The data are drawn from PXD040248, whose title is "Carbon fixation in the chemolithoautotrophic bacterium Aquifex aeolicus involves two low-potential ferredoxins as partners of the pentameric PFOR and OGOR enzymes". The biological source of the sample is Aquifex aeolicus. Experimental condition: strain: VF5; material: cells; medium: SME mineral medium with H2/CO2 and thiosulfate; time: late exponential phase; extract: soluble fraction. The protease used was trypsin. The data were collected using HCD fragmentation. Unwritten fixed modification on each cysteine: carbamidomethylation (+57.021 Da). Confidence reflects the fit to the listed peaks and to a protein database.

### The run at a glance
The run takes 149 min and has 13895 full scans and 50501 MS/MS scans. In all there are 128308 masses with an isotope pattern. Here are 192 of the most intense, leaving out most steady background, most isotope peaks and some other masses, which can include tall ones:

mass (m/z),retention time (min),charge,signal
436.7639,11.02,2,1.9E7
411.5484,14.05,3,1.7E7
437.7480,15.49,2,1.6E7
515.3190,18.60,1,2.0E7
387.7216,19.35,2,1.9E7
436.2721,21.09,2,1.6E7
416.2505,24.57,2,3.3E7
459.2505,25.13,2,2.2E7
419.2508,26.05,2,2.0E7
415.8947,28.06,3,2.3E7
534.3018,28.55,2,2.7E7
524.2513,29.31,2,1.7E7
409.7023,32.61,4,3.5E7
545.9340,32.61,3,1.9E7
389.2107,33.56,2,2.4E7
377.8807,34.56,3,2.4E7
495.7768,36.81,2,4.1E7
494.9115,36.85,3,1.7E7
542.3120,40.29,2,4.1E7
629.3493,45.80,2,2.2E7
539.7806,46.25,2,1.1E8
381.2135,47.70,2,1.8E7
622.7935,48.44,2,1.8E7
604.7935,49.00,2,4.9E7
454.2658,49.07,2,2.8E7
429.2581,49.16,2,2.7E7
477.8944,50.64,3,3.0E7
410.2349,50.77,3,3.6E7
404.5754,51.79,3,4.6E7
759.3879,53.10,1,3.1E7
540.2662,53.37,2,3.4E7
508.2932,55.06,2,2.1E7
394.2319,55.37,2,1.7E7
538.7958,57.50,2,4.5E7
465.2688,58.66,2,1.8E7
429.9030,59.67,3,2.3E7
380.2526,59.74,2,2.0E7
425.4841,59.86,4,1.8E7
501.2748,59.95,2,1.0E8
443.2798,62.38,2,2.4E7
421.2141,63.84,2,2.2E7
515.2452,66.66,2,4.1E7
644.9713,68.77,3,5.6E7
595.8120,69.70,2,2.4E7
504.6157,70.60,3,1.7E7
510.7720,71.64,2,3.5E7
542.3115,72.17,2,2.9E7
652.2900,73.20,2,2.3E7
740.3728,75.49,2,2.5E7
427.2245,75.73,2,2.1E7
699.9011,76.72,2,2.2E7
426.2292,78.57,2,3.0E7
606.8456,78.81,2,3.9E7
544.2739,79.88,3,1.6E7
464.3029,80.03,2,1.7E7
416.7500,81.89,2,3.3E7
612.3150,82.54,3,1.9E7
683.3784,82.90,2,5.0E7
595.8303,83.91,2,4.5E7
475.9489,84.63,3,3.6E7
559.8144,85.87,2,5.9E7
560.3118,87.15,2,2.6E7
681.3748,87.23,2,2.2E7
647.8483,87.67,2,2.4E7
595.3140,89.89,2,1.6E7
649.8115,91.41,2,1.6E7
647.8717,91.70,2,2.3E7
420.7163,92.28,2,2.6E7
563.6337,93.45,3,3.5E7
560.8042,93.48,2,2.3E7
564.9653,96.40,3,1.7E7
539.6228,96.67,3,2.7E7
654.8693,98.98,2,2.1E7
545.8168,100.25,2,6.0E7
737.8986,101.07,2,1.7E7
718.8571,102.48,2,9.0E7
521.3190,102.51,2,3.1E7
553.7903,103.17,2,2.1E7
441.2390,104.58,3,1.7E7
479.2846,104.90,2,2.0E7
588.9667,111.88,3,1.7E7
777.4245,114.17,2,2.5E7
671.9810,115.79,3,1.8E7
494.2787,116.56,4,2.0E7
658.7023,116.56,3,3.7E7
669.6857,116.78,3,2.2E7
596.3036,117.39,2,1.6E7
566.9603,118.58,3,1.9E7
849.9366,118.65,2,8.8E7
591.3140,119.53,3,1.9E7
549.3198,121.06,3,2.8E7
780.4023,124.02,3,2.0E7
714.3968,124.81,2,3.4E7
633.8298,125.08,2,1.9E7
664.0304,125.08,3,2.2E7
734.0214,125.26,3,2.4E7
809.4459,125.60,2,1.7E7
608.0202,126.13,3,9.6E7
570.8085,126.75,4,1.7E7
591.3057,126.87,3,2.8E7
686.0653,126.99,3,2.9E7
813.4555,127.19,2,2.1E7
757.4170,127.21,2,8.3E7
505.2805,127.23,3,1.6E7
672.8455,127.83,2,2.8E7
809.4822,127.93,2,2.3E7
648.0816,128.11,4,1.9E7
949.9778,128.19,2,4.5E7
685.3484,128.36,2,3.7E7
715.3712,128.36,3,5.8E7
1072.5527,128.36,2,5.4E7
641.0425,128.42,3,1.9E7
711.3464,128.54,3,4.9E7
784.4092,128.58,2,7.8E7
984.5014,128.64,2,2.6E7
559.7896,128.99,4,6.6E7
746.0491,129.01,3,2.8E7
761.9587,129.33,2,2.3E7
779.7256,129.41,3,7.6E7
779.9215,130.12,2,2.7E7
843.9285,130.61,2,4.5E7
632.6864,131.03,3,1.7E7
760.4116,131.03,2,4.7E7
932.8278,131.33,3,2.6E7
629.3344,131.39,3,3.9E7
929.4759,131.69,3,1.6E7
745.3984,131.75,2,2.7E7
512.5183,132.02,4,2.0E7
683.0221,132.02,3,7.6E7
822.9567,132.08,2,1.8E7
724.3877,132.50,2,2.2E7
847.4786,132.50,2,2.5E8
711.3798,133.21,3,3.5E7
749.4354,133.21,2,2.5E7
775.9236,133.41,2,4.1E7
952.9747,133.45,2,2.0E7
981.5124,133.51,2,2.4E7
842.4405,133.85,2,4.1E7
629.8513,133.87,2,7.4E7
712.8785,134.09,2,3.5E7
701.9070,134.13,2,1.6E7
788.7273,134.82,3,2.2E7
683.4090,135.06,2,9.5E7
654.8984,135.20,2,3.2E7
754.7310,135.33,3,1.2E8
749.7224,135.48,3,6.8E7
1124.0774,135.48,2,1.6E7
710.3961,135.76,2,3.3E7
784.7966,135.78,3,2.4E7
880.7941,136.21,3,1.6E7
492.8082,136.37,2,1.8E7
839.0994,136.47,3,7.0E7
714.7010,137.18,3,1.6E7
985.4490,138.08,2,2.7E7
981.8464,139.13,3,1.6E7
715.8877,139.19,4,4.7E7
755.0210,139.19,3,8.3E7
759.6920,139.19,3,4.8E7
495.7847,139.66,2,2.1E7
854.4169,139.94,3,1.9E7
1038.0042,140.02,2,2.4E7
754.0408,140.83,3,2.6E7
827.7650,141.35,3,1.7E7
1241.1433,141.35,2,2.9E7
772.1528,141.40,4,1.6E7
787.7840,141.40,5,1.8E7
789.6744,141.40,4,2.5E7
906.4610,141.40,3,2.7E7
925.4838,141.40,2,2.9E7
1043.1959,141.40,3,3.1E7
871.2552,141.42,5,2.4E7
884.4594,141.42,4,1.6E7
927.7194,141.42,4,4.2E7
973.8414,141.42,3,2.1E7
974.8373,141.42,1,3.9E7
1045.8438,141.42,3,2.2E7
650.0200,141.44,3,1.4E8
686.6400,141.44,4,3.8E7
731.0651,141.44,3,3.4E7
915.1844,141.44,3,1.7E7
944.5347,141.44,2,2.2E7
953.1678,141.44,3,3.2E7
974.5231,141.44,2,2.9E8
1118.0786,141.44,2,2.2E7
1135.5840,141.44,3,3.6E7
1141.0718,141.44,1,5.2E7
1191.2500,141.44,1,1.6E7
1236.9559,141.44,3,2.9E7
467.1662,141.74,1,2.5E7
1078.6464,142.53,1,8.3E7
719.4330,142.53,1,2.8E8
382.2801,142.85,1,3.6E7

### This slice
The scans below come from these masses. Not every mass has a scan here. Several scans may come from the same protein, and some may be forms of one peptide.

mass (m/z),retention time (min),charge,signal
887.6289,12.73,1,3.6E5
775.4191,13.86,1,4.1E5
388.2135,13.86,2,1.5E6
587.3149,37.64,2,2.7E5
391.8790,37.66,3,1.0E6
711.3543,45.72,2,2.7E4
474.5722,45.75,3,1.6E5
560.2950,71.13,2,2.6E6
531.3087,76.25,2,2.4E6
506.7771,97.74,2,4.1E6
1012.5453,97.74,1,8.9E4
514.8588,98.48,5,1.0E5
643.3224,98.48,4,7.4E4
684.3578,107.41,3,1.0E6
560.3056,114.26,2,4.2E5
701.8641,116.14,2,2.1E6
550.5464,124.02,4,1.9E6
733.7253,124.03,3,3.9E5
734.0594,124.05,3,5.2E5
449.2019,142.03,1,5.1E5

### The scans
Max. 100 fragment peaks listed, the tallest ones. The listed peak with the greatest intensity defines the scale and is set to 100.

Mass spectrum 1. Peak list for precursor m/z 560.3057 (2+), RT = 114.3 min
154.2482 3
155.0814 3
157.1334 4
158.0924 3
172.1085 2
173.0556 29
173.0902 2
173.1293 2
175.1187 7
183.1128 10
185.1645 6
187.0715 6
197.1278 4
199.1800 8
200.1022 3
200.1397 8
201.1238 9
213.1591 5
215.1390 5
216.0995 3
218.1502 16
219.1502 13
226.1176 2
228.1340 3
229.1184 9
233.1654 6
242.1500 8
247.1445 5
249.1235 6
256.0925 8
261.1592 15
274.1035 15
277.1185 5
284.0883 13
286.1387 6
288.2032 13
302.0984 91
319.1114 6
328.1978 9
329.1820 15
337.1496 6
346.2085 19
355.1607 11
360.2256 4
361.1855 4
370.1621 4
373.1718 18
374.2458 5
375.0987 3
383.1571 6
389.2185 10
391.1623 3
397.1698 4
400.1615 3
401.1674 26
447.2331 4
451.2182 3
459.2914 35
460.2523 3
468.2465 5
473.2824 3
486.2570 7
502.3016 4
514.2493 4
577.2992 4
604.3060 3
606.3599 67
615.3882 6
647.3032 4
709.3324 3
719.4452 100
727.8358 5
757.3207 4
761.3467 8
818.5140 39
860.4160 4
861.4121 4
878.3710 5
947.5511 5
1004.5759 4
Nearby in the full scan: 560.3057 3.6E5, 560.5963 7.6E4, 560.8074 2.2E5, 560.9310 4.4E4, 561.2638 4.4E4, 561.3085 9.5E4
Annotated peaks: 172.1085 is int. QA-CO; 173.0556 is b_2+; 185.1645 is int. VL-CO; 187.0715 is int. GE; 200.1022 is int. QA; 200.1397 is y_2-H2O+; 201.1238 is y_2-NH3+; 213.1591 is int. VL; 218.1502 is y_2+; 229.1184 is int. EV; 233.1654 is int. LF-CO; 242.1500 is int. LQ; 261.1592 is int. LF; 274.1035 is a_3+; 284.0883 is b_3-H2O+; 286.1387 is int. GEV; 302.0984 is b_3+; 328.1978 is y_3-H2O+; 329.1820 is y_3-NH3+; 346.2085 is y_3+; 360.2256 is y_6++; 373.1718 is a_4+; 374.2458 is int. LFL; 383.1571 is b_4-H2O+; 389.2185 is int. FLQ; 401.1674 is b_4+; 459.2914 is y_4+; 460.2523 is int. FLQA; 486.2570 is a_5+; 502.3016 is int. LFLQ; 514.2493 is b_5+; 606.3599 is y_5+; 719.4452 is y_6+; 818.5140 is y_7+; 947.5511 is y_8+; 1004.5759 is y_9+
Sequence: N[Deamidated]GEVLFLQAK (secure, 99%)

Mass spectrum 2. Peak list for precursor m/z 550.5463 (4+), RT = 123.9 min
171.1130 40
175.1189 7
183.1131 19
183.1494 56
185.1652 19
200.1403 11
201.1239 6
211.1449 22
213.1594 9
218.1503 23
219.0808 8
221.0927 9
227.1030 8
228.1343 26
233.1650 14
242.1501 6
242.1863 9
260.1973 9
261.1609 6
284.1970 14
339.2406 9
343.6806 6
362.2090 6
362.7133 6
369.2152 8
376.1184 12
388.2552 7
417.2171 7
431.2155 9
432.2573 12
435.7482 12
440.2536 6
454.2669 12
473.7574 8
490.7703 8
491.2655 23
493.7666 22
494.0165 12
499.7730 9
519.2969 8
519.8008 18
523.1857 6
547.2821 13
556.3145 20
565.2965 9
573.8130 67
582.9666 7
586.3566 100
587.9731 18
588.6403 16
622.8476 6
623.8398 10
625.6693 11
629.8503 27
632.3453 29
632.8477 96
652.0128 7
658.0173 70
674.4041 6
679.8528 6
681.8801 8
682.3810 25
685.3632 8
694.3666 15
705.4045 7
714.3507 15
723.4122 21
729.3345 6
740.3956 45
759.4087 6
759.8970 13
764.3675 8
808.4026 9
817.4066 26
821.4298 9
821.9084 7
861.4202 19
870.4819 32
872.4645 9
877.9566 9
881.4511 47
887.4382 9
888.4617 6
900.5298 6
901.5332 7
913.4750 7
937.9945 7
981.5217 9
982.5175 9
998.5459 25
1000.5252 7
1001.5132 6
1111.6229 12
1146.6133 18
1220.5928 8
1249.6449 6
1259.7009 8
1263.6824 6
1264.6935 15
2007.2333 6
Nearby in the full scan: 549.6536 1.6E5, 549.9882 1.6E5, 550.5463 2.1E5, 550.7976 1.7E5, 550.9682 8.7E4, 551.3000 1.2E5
Annotated peaks: 200.1403 is a_3+; 201.1239 is y_2-NH3+; 218.1503 is y_2+; 228.1343 is b_3+; 242.1501 is int. GLA; 339.2406 is int. PLK; 362.2090 is y_7++; 369.2152 is int. PTGL; 376.1184 is int. DME; 388.2552 is y_4+; 435.7482 is y_8++; 440.2536 is int. PTGLA; 454.2669 is int. PLKD; 490.7703 is y_9-H2O++; 491.2655 is y_9-NH3++; 493.7666 is y_17++++; 494.0165 is y_17++++ 13C; 499.7730 is y_9++; 523.1857 is int. DMEF; 556.3145 is y_10++; 586.3566 is y_6+; 587.9731 is y_15+++; 625.6693 is y_16+++; 629.8503 is y_11++; 658.0173 is y_17+++; 685.3632 is y_12-H2O++; 694.3666 is y_12++; 705.4045 is y_7-H2O+; 714.3507 is int. PLKDME; 723.4122 is y_7+; 759.8970 is y_13++; 808.4026 is y_14-H2O++; 817.4066 is y_14++; 870.4819 is y_8+; 881.4511 is y_15++; 937.9945 is y_16++; 981.5217 is y_9-NH3+; 982.5175 is b_18-H2O++; 998.5459 is y_9+; 1111.6229 is y_10+
Sequence: AGVPLKDMEFIQFHPTGLAK (secure, 99%)

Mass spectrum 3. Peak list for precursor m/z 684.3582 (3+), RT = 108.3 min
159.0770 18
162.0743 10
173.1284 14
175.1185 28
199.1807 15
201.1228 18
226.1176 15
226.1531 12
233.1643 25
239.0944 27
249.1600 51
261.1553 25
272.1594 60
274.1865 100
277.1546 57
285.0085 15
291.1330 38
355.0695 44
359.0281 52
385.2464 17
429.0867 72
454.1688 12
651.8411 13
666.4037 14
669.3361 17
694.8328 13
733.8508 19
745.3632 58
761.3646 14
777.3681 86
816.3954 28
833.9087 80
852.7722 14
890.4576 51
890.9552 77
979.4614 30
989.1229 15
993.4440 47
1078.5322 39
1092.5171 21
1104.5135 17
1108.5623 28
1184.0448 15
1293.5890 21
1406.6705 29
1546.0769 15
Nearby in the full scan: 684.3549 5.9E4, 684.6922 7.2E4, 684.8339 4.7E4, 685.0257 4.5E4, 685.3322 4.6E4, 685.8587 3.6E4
Annotated peaks: 159.0770 is b_2+; 261.1553 is y_2+; 272.1594 is b_3+; 385.2464 is b_4+; 669.3361 is y_12++; 733.8508 is y_13++; 777.3681 is y_14++; 833.9087 is y_15++; 890.4576 is y_16++; 890.9552 is y_16++ 13C
Sequence: TGILLSEACRGEGGYLLNK (probable, 90%)

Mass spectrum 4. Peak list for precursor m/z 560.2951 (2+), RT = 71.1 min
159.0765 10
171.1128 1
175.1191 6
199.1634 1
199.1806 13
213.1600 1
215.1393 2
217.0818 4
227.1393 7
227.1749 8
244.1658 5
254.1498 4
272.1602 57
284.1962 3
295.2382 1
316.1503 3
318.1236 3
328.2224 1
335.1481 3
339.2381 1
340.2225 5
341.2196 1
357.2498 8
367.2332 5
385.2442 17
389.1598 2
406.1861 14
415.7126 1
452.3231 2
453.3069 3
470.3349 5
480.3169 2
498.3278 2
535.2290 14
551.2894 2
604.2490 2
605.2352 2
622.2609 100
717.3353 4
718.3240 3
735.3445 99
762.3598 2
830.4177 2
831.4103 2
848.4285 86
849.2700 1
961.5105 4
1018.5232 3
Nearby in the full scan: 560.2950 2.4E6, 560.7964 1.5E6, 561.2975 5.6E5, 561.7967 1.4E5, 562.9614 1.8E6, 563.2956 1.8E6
Compared with scan 3, the neutral mass is about 931.48 Da lighter. Shared peaks include scan 3's b_2+, b_3+ and b_4+.
Annotated peaks: 159.0765 is b_2+; 171.1128 is int. GI; 175.1191 is y_1+; 199.1806 is int. IL-CO; 217.0818 is int. SE; 227.1749 is int. IL; 244.1658 is a_3+; 254.1498 is b_3-H2O+; 272.1602 is b_3+; 284.1962 is int. GIL; 318.1236 is y_2-NH3+; 335.1481 is y_2+; 357.2498 is a_4+; 367.2332 is b_4-H2O+; 385.2442 is b_4+; 389.1598 is y_3-NH3+; 406.1861 is y_3+; 415.7126 is y_7-H2O++; 470.3349 is a_5+; 480.3169 is b_5-H2O+; 498.3278 is b_5+; 535.2290 is y_4+; 551.2894 is precursor-H2O++; 604.2490 is y_5-H2O+; 605.2352 is y_5-NH3+; 622.2609 is y_5+; 717.3353 is y_6-H2O+; 718.3240 is y_6-NH3+; 735.3445 is y_6+; 830.4177 is y_7-H2O+; 848.4285 is y_7+; 961.5105 is y_8+
Sequence: TGILLSEACR (secure, 99%)

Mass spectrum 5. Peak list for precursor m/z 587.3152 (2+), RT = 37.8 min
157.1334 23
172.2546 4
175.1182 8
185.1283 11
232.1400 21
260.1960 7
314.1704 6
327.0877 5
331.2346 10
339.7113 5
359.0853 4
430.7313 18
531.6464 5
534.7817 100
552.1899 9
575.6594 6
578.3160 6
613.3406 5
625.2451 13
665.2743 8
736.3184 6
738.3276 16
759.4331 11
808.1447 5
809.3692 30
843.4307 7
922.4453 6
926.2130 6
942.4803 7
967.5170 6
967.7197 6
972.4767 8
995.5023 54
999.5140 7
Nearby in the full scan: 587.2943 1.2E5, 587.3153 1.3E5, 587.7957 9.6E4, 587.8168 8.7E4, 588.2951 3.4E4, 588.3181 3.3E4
Annotated peaks: 157.1334 is a_2+; 175.1182 is y_1+; 185.1283 is b_2+; 232.1400 is y_2+; 314.1704 is b_3+; 430.7313 is y_7++; 613.3406 is y_5-NH3+; 843.4307 is y_7-NH3+; 942.4803 is b_8+; 972.4767 is y_8-NH3+; 999.5140 is b_9+
Sequence: AIETEIREGR (probable, 90%)

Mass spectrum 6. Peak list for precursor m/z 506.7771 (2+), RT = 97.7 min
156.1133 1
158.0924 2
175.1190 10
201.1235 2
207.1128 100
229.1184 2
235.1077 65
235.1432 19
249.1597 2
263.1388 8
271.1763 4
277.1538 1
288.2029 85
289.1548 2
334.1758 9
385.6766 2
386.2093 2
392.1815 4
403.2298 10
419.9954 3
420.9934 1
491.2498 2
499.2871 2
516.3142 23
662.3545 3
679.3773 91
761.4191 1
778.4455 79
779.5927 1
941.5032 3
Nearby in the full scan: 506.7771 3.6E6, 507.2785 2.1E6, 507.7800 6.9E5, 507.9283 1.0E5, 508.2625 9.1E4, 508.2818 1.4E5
Annotated peaks: 158.0924 is y_1-NH3+; 175.1190 is y_1+; 201.1235 is int. LD-CO; 207.1128 is a_2+; 229.1184 is int. LD; 235.1077 is b_2+; 235.1432 is int. YV-CO; 249.1597 is int. YL-CO; 263.1388 is int. YV; 271.1763 is y_2-NH3+; 277.1538 is int. YL; 288.2029 is y_2+; 334.1758 is b_3+; 392.1815 is int. YLD; 403.2298 is y_3+; 491.2498 is int. VYLD; 499.2871 is y_4-NH3+; 516.3142 is y_4+; 662.3545 is y_5-NH3+; 679.3773 is y_5+; 761.4191 is y_6-NH3+; 778.4455 is y_6+; 941.5032 is y_7+
Sequence: AYVYLDLR (secure, 99%)

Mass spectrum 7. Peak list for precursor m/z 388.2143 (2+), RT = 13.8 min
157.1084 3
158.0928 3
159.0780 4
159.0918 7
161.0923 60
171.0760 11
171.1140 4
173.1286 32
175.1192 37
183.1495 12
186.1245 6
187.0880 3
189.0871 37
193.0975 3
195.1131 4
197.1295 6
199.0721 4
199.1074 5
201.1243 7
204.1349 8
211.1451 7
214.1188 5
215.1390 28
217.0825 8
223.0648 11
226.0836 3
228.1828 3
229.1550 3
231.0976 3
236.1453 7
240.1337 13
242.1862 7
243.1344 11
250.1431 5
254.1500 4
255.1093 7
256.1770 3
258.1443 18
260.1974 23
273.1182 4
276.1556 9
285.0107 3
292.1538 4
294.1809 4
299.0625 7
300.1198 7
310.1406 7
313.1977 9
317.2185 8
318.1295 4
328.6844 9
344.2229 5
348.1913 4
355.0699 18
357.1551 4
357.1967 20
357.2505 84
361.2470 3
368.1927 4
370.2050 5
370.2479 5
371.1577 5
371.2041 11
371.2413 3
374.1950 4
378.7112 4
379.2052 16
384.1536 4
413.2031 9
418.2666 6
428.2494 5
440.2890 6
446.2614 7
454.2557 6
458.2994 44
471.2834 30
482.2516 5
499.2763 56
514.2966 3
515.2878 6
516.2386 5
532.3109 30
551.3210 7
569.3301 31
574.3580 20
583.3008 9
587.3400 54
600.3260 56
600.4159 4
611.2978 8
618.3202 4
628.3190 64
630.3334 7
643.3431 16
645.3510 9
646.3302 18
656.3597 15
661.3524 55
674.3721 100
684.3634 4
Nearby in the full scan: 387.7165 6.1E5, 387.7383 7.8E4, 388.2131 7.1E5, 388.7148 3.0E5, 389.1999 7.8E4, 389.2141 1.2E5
Annotated peaks: 161.0923 is a_2+; 171.0760 is b_2-H2O+; 189.0871 is b_2+; 242.1862 is y_2-H2O+; 260.1974 is y_2+; 300.1198 is b_3-H2O+; 318.1295 is b_3+; 328.6844 is y_6-H2O++; 357.2505 is y_3+; 379.2052 is precursor-H2O++; 440.2890 is y_4-H2O+; 458.2994 is y_4+; 569.3301 is y_5-H2O+; 587.3400 is y_5+; 656.3597 is y_6-H2O+; 674.3721 is y_6+
Sequence: TSETPLK (secure, 99%)

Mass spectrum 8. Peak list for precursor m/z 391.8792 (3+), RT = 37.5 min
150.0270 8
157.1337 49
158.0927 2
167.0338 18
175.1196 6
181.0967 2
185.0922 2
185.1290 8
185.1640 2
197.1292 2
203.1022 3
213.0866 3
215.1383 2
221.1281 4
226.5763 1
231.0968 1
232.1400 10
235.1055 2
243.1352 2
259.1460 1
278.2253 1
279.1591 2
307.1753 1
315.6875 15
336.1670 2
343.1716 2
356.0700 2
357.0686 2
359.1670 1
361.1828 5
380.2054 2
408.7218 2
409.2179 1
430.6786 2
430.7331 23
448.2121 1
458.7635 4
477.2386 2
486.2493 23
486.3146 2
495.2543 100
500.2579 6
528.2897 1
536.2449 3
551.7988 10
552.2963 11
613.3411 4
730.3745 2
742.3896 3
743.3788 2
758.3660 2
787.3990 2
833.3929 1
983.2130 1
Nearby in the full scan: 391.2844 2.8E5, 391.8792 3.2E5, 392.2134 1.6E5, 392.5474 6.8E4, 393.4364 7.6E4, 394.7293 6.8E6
The same neutral mass as scan 5, in a different charge state and at about the same time. Shared peaks include scan 5's b_2+, y_1+, y_2+ and y_7++.
Annotated peaks: 157.1337 is a_2+; 158.0927 is y_1-NH3+; 175.1196 is y_1+; 181.0967 is y_3++; 185.1290 is b_2+; 203.1022 is int. ET-CO; 213.0866 is int. ET-H2O; 215.1383 is int. IE-CO; 231.0968 is int. ET; 232.1400 is y_2+; 243.1352 is int. IE; 259.1460 is y_4++; 307.1753 is y_5-NH3++; 315.6875 is y_5++; 343.1716 is y_3-H2O+; 361.1828 is y_3+; 380.2054 is y_6++; 430.7331 is y_7++; 486.2493 is y_8-H2O++; 495.2543 is y_8++; 500.2579 is b_9++; 551.7988 is y_9++; 552.2963 is y_9++ 13C; 613.3411 is y_5-NH3+; 742.3896 is y_6-NH3+
Sequence: AIETEIREGR (secure, 99%)

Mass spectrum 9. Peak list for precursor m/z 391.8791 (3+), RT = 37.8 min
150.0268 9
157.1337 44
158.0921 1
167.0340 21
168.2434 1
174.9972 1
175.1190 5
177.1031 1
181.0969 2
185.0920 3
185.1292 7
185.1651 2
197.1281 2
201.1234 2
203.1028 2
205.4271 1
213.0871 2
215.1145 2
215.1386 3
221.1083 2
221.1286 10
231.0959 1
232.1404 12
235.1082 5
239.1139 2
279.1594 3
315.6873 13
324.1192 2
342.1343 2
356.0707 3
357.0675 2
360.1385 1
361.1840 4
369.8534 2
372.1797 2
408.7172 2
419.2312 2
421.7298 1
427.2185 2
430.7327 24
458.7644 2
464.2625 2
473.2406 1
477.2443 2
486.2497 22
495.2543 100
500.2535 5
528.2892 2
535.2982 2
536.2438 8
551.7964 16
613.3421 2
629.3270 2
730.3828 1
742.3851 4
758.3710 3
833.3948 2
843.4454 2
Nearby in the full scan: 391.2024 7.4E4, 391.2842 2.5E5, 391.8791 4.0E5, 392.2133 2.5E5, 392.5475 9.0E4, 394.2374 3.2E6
Same precursor as scan 8 and at about the same time. The peaks in common include that scan's y_1+, y_2+, y_3+, y_3++, y_5++, y_7++, y_8++ and y_9++.
Annotated peaks: 157.1337 is a_2+; 158.0921 is y_1-NH3+; 175.1190 is y_1+; 181.0969 is y_3++; 185.1292 is b_2+; 203.1028 is int. ET-CO; 213.0871 is int. ET-H2O; 215.1145 is y_2-NH3+; 231.0959 is int. ET; 232.1404 is y_2+; 315.6873 is y_5++; 360.1385 is int. ETE; 361.1840 is y_3+; 421.7298 is y_7-H2O++; 430.7327 is y_7++; 486.2497 is y_8-H2O++; 495.2543 is y_8++; 551.7964 is y_9++; 613.3421 is y_5-NH3+; 742.3851 is y_6-NH3+
Sequence: AIETEIREGR (secure, 99%)

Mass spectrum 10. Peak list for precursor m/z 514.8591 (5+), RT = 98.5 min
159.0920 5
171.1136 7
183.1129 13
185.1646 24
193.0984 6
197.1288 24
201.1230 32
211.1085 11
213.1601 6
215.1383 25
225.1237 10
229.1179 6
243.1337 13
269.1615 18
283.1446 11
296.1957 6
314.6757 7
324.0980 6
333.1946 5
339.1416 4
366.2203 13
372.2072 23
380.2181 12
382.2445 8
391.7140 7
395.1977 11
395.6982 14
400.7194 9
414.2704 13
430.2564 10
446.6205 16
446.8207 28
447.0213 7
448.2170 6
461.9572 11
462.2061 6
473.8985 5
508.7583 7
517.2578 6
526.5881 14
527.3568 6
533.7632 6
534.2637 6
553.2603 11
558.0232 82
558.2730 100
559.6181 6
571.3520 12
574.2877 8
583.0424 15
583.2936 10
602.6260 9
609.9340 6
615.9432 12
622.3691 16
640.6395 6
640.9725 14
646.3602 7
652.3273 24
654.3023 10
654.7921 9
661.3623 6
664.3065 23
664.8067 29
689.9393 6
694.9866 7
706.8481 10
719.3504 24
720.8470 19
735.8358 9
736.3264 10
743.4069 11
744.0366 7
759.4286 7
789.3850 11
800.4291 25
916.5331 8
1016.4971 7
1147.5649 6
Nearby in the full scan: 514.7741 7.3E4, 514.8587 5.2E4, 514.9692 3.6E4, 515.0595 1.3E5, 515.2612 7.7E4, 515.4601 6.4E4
Annotated peaks: 215.1383 is a_2+; 225.1237 is b_2-H2O+; 243.1337 is b_2+; 395.1977 is y_6++; 446.6205 is y_19^5; 446.8207 is y_19^5 13C; 447.0213 is y_19^5 13C2; 508.7583 is y_9++; 553.2603 is y_4+; 574.2877 is y_10++; 652.3273 is y_5+; 654.3023 is y_11++; 735.8358 is y_12++; 789.3850 is y_6+; 1016.4971 is y_9+; 1147.5649 is y_10+
Sequence: ELVPIRPSAHYCMGGIHVENYK (probable, 90%)

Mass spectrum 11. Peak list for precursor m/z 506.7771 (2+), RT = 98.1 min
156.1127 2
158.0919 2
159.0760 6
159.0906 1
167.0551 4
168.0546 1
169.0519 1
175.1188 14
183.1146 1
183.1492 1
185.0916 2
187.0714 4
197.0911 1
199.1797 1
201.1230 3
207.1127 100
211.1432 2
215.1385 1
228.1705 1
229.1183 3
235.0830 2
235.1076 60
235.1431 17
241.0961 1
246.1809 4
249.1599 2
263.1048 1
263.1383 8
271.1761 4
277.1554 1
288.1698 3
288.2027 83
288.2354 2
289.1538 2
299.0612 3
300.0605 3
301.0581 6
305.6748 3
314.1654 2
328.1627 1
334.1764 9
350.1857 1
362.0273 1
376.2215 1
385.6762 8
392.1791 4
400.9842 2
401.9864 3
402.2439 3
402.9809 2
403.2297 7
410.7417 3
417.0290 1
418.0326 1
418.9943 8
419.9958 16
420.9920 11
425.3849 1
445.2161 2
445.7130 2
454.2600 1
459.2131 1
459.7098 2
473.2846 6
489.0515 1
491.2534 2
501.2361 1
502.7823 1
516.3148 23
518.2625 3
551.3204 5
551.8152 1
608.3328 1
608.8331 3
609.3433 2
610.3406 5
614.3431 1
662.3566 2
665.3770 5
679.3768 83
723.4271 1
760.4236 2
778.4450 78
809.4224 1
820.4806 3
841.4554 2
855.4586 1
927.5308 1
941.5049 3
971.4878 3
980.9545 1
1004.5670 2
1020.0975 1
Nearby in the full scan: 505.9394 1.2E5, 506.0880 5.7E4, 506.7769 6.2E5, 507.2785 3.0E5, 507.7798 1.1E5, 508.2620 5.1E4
The same precursor as scan 6 and at about the same time. Shared peaks include that scan's b_3+, y_1+, y_2+, y_3+, y_4+, y_5+, y_6+ and y_7+.
Annotated peaks: 158.0919 is y_1-NH3+; 175.1188 is y_1+; 201.1230 is int. LD-CO; 207.1127 is a_2+; 229.1183 is int. LD; 235.1076 is b_2+; 235.1431 is int. YV-CO; 249.1599 is int. YL-CO; 263.1383 is int. YV; 271.1761 is y_2-NH3+; 277.1554 is int. YL; 288.2027 is y_2+; 334.1764 is b_3+; 376.2215 is int. VYL; 392.1791 is int. YLD; 403.2297 is y_3+; 491.2534 is int. VYLD; 516.3148 is y_4+; 662.3566 is y_5-NH3+; 679.3768 is y_5+; 778.4450 is y_6+; 941.5049 is y_7+
Sequence: AYVYLDLR (secure, 99%)

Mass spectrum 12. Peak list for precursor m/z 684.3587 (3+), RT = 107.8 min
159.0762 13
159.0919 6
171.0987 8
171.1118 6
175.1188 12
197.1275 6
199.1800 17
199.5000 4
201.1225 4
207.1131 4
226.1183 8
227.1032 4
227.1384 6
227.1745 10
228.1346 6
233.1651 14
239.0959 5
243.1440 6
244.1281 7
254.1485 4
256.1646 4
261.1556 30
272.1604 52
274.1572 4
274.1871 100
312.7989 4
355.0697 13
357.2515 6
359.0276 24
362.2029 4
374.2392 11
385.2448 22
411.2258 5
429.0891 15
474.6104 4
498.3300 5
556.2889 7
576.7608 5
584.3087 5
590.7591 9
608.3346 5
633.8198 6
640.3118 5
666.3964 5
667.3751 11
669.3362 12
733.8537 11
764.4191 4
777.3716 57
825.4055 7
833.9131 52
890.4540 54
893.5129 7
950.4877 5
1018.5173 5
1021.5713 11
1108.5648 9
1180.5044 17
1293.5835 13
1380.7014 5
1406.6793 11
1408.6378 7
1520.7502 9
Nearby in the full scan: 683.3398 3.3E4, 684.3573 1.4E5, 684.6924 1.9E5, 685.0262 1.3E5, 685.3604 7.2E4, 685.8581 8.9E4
Same precursor as scan 3 and at about the same time. Shared peaks include scan 3's b_3+, b_4+, y_2+, y_12++, y_13++, y_14++, y_15++ and y_16++.
Annotated peaks: 159.0762 is b_2+; 171.1118 is int. GI; 199.1800 is int. IL-CO; 201.1225 is int. LS; 227.1745 is int. IL; 228.1346 is int. LN; 243.1440 is y_2-H2O+; 244.1281 is y_2-NH3+; 254.1485 is b_3-H2O+; 261.1556 is y_2+; 272.1604 is b_3+; 357.2515 is a_4+; 374.2392 is y_3+; 385.2448 is b_4+; 498.3300 is b_5+; 633.8198 is y_11++; 669.3362 is y_12++; 733.8537 is y_13++; 777.3716 is y_14++; 825.4055 is y_15-NH3++; 833.9131 is y_15++; 890.4540 is y_16++; 950.4877 is y_9+
Sequence: TGILLSEACRGEGGYLLNK (secure, 99%)

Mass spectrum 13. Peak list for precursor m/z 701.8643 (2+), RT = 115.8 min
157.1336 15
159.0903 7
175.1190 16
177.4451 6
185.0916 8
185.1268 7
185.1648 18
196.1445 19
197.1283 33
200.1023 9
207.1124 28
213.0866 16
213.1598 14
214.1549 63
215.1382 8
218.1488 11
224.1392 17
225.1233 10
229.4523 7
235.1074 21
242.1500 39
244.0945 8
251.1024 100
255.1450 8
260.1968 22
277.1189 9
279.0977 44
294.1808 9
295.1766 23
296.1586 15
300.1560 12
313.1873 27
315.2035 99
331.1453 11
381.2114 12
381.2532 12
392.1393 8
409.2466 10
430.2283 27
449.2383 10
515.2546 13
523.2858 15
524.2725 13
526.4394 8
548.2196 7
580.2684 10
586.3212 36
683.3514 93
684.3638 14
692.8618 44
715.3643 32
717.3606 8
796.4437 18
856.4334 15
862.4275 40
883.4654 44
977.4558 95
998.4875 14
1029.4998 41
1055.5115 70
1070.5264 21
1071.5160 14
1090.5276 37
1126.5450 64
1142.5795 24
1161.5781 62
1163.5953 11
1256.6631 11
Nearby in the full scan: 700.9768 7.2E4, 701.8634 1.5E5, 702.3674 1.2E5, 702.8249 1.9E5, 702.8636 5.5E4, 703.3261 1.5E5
Annotated peaks: 157.1336 is int. LA-CO; 185.0916 is int. DP-CO; 185.1268 is int. LA; 213.0866 is int. DP; 214.1549 is a_2+; 218.1488 is y_2+; 224.1392 is b_2-H2O+; 225.1233 is b_2-NH3+; 242.1500 is b_2+; 277.1189 is int. FE; 295.1766 is b_3-H2O+; 296.1586 is b_3-NH3+; 300.1560 is int. AID; 313.1873 is b_3+; 315.2035 is y_3+; 409.2466 is b_4-NH3+; 430.2283 is y_4+; 523.2858 is b_5-H2O+; 524.2725 is b_5-NH3+; 586.3212 is y_6+; 692.8618 is precursor-H2O++; 715.3643 is y_7+; 856.4334 is b_8-H2O+; 862.4275 is y_8+; 977.4558 is y_9+; 1070.5264 is b_10-H2O+; 1071.5160 is b_10-NH3+; 1090.5276 is y_10+; 1161.5781 is y_11+; 1256.6631 is y_12-H2O+
Sequence: QLAIDFEGVDPAK (secure, 99%)
Probable second peptide in the scan: DYAGDSLPTFYR, 2+, precursor 702.82. Ions: 175.1190 is y_1+; 279.0977 is b_2+; 683.3514 is y_5+; 883.4654 is y_7+; 998.4875 is y_8+; 1055.5115 is y_9+; 1126.5450 is y_10+

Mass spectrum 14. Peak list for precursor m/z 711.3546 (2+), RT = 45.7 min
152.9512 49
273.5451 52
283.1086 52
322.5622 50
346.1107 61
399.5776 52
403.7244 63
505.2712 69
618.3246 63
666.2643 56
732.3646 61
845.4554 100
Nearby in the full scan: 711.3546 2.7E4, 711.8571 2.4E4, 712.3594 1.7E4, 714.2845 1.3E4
Annotated peaks: 283.1086 is b_4-H2O+; 618.3246 is y_5+; 732.3646 is y_6+; 845.4554 is y_7+
Sequence: GEGGYLLNKEGER (probable, 85%) / something else (outside chance, 15%)

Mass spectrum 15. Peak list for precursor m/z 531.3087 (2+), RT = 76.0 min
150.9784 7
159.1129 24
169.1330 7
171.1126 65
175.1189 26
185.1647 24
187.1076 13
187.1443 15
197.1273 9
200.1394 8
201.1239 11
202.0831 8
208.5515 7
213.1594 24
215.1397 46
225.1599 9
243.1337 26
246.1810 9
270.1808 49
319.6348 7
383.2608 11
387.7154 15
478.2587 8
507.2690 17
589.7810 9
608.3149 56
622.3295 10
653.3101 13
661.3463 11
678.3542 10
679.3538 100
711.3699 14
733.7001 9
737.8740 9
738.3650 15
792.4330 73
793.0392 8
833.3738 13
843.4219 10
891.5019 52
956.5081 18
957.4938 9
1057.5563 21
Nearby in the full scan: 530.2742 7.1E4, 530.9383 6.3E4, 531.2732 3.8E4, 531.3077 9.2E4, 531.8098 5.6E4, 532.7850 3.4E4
Annotated peaks: 171.1126 is b_2+; 175.1189 is y_1+; 185.1647 is int. VL-CO; 213.1594 is int. VL; 270.1808 is b_3+; 383.2608 is b_4+; 387.7154 is y_8-H2O++; 507.2690 is y_5+; 608.3149 is y_6+; 661.3463 is y_7-H2O+; 679.3538 is y_7+; 792.4330 is y_8+; 891.5019 is y_9+
Sequence: AVVLATGGFAR (secure, 99%)

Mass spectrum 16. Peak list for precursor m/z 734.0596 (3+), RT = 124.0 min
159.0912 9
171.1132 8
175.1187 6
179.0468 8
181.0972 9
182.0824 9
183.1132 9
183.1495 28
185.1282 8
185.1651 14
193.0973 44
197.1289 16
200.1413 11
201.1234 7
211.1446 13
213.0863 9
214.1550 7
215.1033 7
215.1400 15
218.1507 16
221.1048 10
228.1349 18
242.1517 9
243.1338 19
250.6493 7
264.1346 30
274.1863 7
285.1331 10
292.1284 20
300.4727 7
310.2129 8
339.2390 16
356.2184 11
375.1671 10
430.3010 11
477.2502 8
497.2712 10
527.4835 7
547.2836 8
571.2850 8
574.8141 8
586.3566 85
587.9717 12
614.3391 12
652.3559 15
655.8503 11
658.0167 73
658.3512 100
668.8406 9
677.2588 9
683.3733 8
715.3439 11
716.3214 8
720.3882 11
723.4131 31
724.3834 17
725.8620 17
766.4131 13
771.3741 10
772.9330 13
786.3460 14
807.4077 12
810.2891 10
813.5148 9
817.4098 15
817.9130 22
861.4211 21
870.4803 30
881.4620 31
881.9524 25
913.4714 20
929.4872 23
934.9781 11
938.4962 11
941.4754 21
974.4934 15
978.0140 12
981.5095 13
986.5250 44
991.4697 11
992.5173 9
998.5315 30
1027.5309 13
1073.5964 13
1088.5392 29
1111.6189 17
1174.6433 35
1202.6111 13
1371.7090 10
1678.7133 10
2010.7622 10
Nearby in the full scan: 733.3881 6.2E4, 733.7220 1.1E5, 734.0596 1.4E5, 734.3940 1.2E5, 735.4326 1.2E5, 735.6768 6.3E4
Annotated peaks: 200.1413 is a_3+; 201.1234 is y_2-NH3+; 218.1507 is y_2+; 228.1349 is b_3+; 242.1517 is int. GLA; 310.2129 is int. VPL; 339.2390 is int. PLK; 375.1671 is int. KDM; 586.3566 is y_6+; 658.0167 is y_17+++; 658.3512 is y_17+++ 13C; 723.4131 is y_7+; 807.4077 is b_14++; 817.4098 is y_14++; 817.9130 is y_14++ 13C; 870.4803 is y_8+; 881.4620 is y_15++; 929.4872 is y_16-NH3++; 934.9781 is b_17++; 941.4754 is b_9+; 978.0140 is y_17-NH3++; 981.5095 is y_9-NH3+; 986.5250 is y_17++; 998.5315 is y_9+; 1027.5309 is y_18-NH3++; 1088.5392 is b_10+; 1111.6189 is y_10+
Sequence: AGVPLKDMEFIQFHPTGLAK picked at isotope +1 (secure, 99%)

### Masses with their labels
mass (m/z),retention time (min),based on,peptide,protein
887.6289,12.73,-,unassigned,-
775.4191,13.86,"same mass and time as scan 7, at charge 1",TSETPLK,frdA
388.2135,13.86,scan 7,TSETPLK,frdA
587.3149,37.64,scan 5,AIETEIREGR,frdA
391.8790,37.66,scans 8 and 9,AIETEIREGR,frdA
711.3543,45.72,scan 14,GEGGYLLNKEGER,frdA
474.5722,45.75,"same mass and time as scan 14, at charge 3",GEGGYLLNKEGER,frdA
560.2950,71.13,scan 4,TGILLSEACR,frdA
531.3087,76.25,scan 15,AVVLATGGFAR,frdA
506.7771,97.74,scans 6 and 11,AYVYLDLR,frdA
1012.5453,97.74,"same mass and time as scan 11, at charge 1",AYVYLDLR,frdA
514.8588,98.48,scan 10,ELVPIRPSAHYCMGGIHVENYK,frdA
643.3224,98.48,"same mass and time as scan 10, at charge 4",ELVPIRPSAHYCMGGIHVENYK,frdA
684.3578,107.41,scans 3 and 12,TGILLSEACRGEGGYLLNK,frdA
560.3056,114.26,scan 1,N[Deamidated]GEVLFLQAK,frdA
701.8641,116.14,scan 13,QLAIDFEGVDPAK,frdA
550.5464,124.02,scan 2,AGVPLKDMEFIQFHPTGLAK,frdA
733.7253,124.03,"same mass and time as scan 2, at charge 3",AGVPLKDMEFIQFHPTGLAK,frdA
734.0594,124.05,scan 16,AGVPLKDMEFIQFHPTGLAK picked at isotope +1,frdA
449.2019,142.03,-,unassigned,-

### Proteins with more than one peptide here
- Scans 1, 2, 3, 4, 5, 6, 7, 8, 9, 10, 11, 12, 13, 14, 15 and 16: 11 peptides of Succinate dehydrogenase flavoprotein subunit (frdA, O66855). These scans cover residues 180-200, 223-265, 286-295, 303-310 and 326-367 of its 571 residues.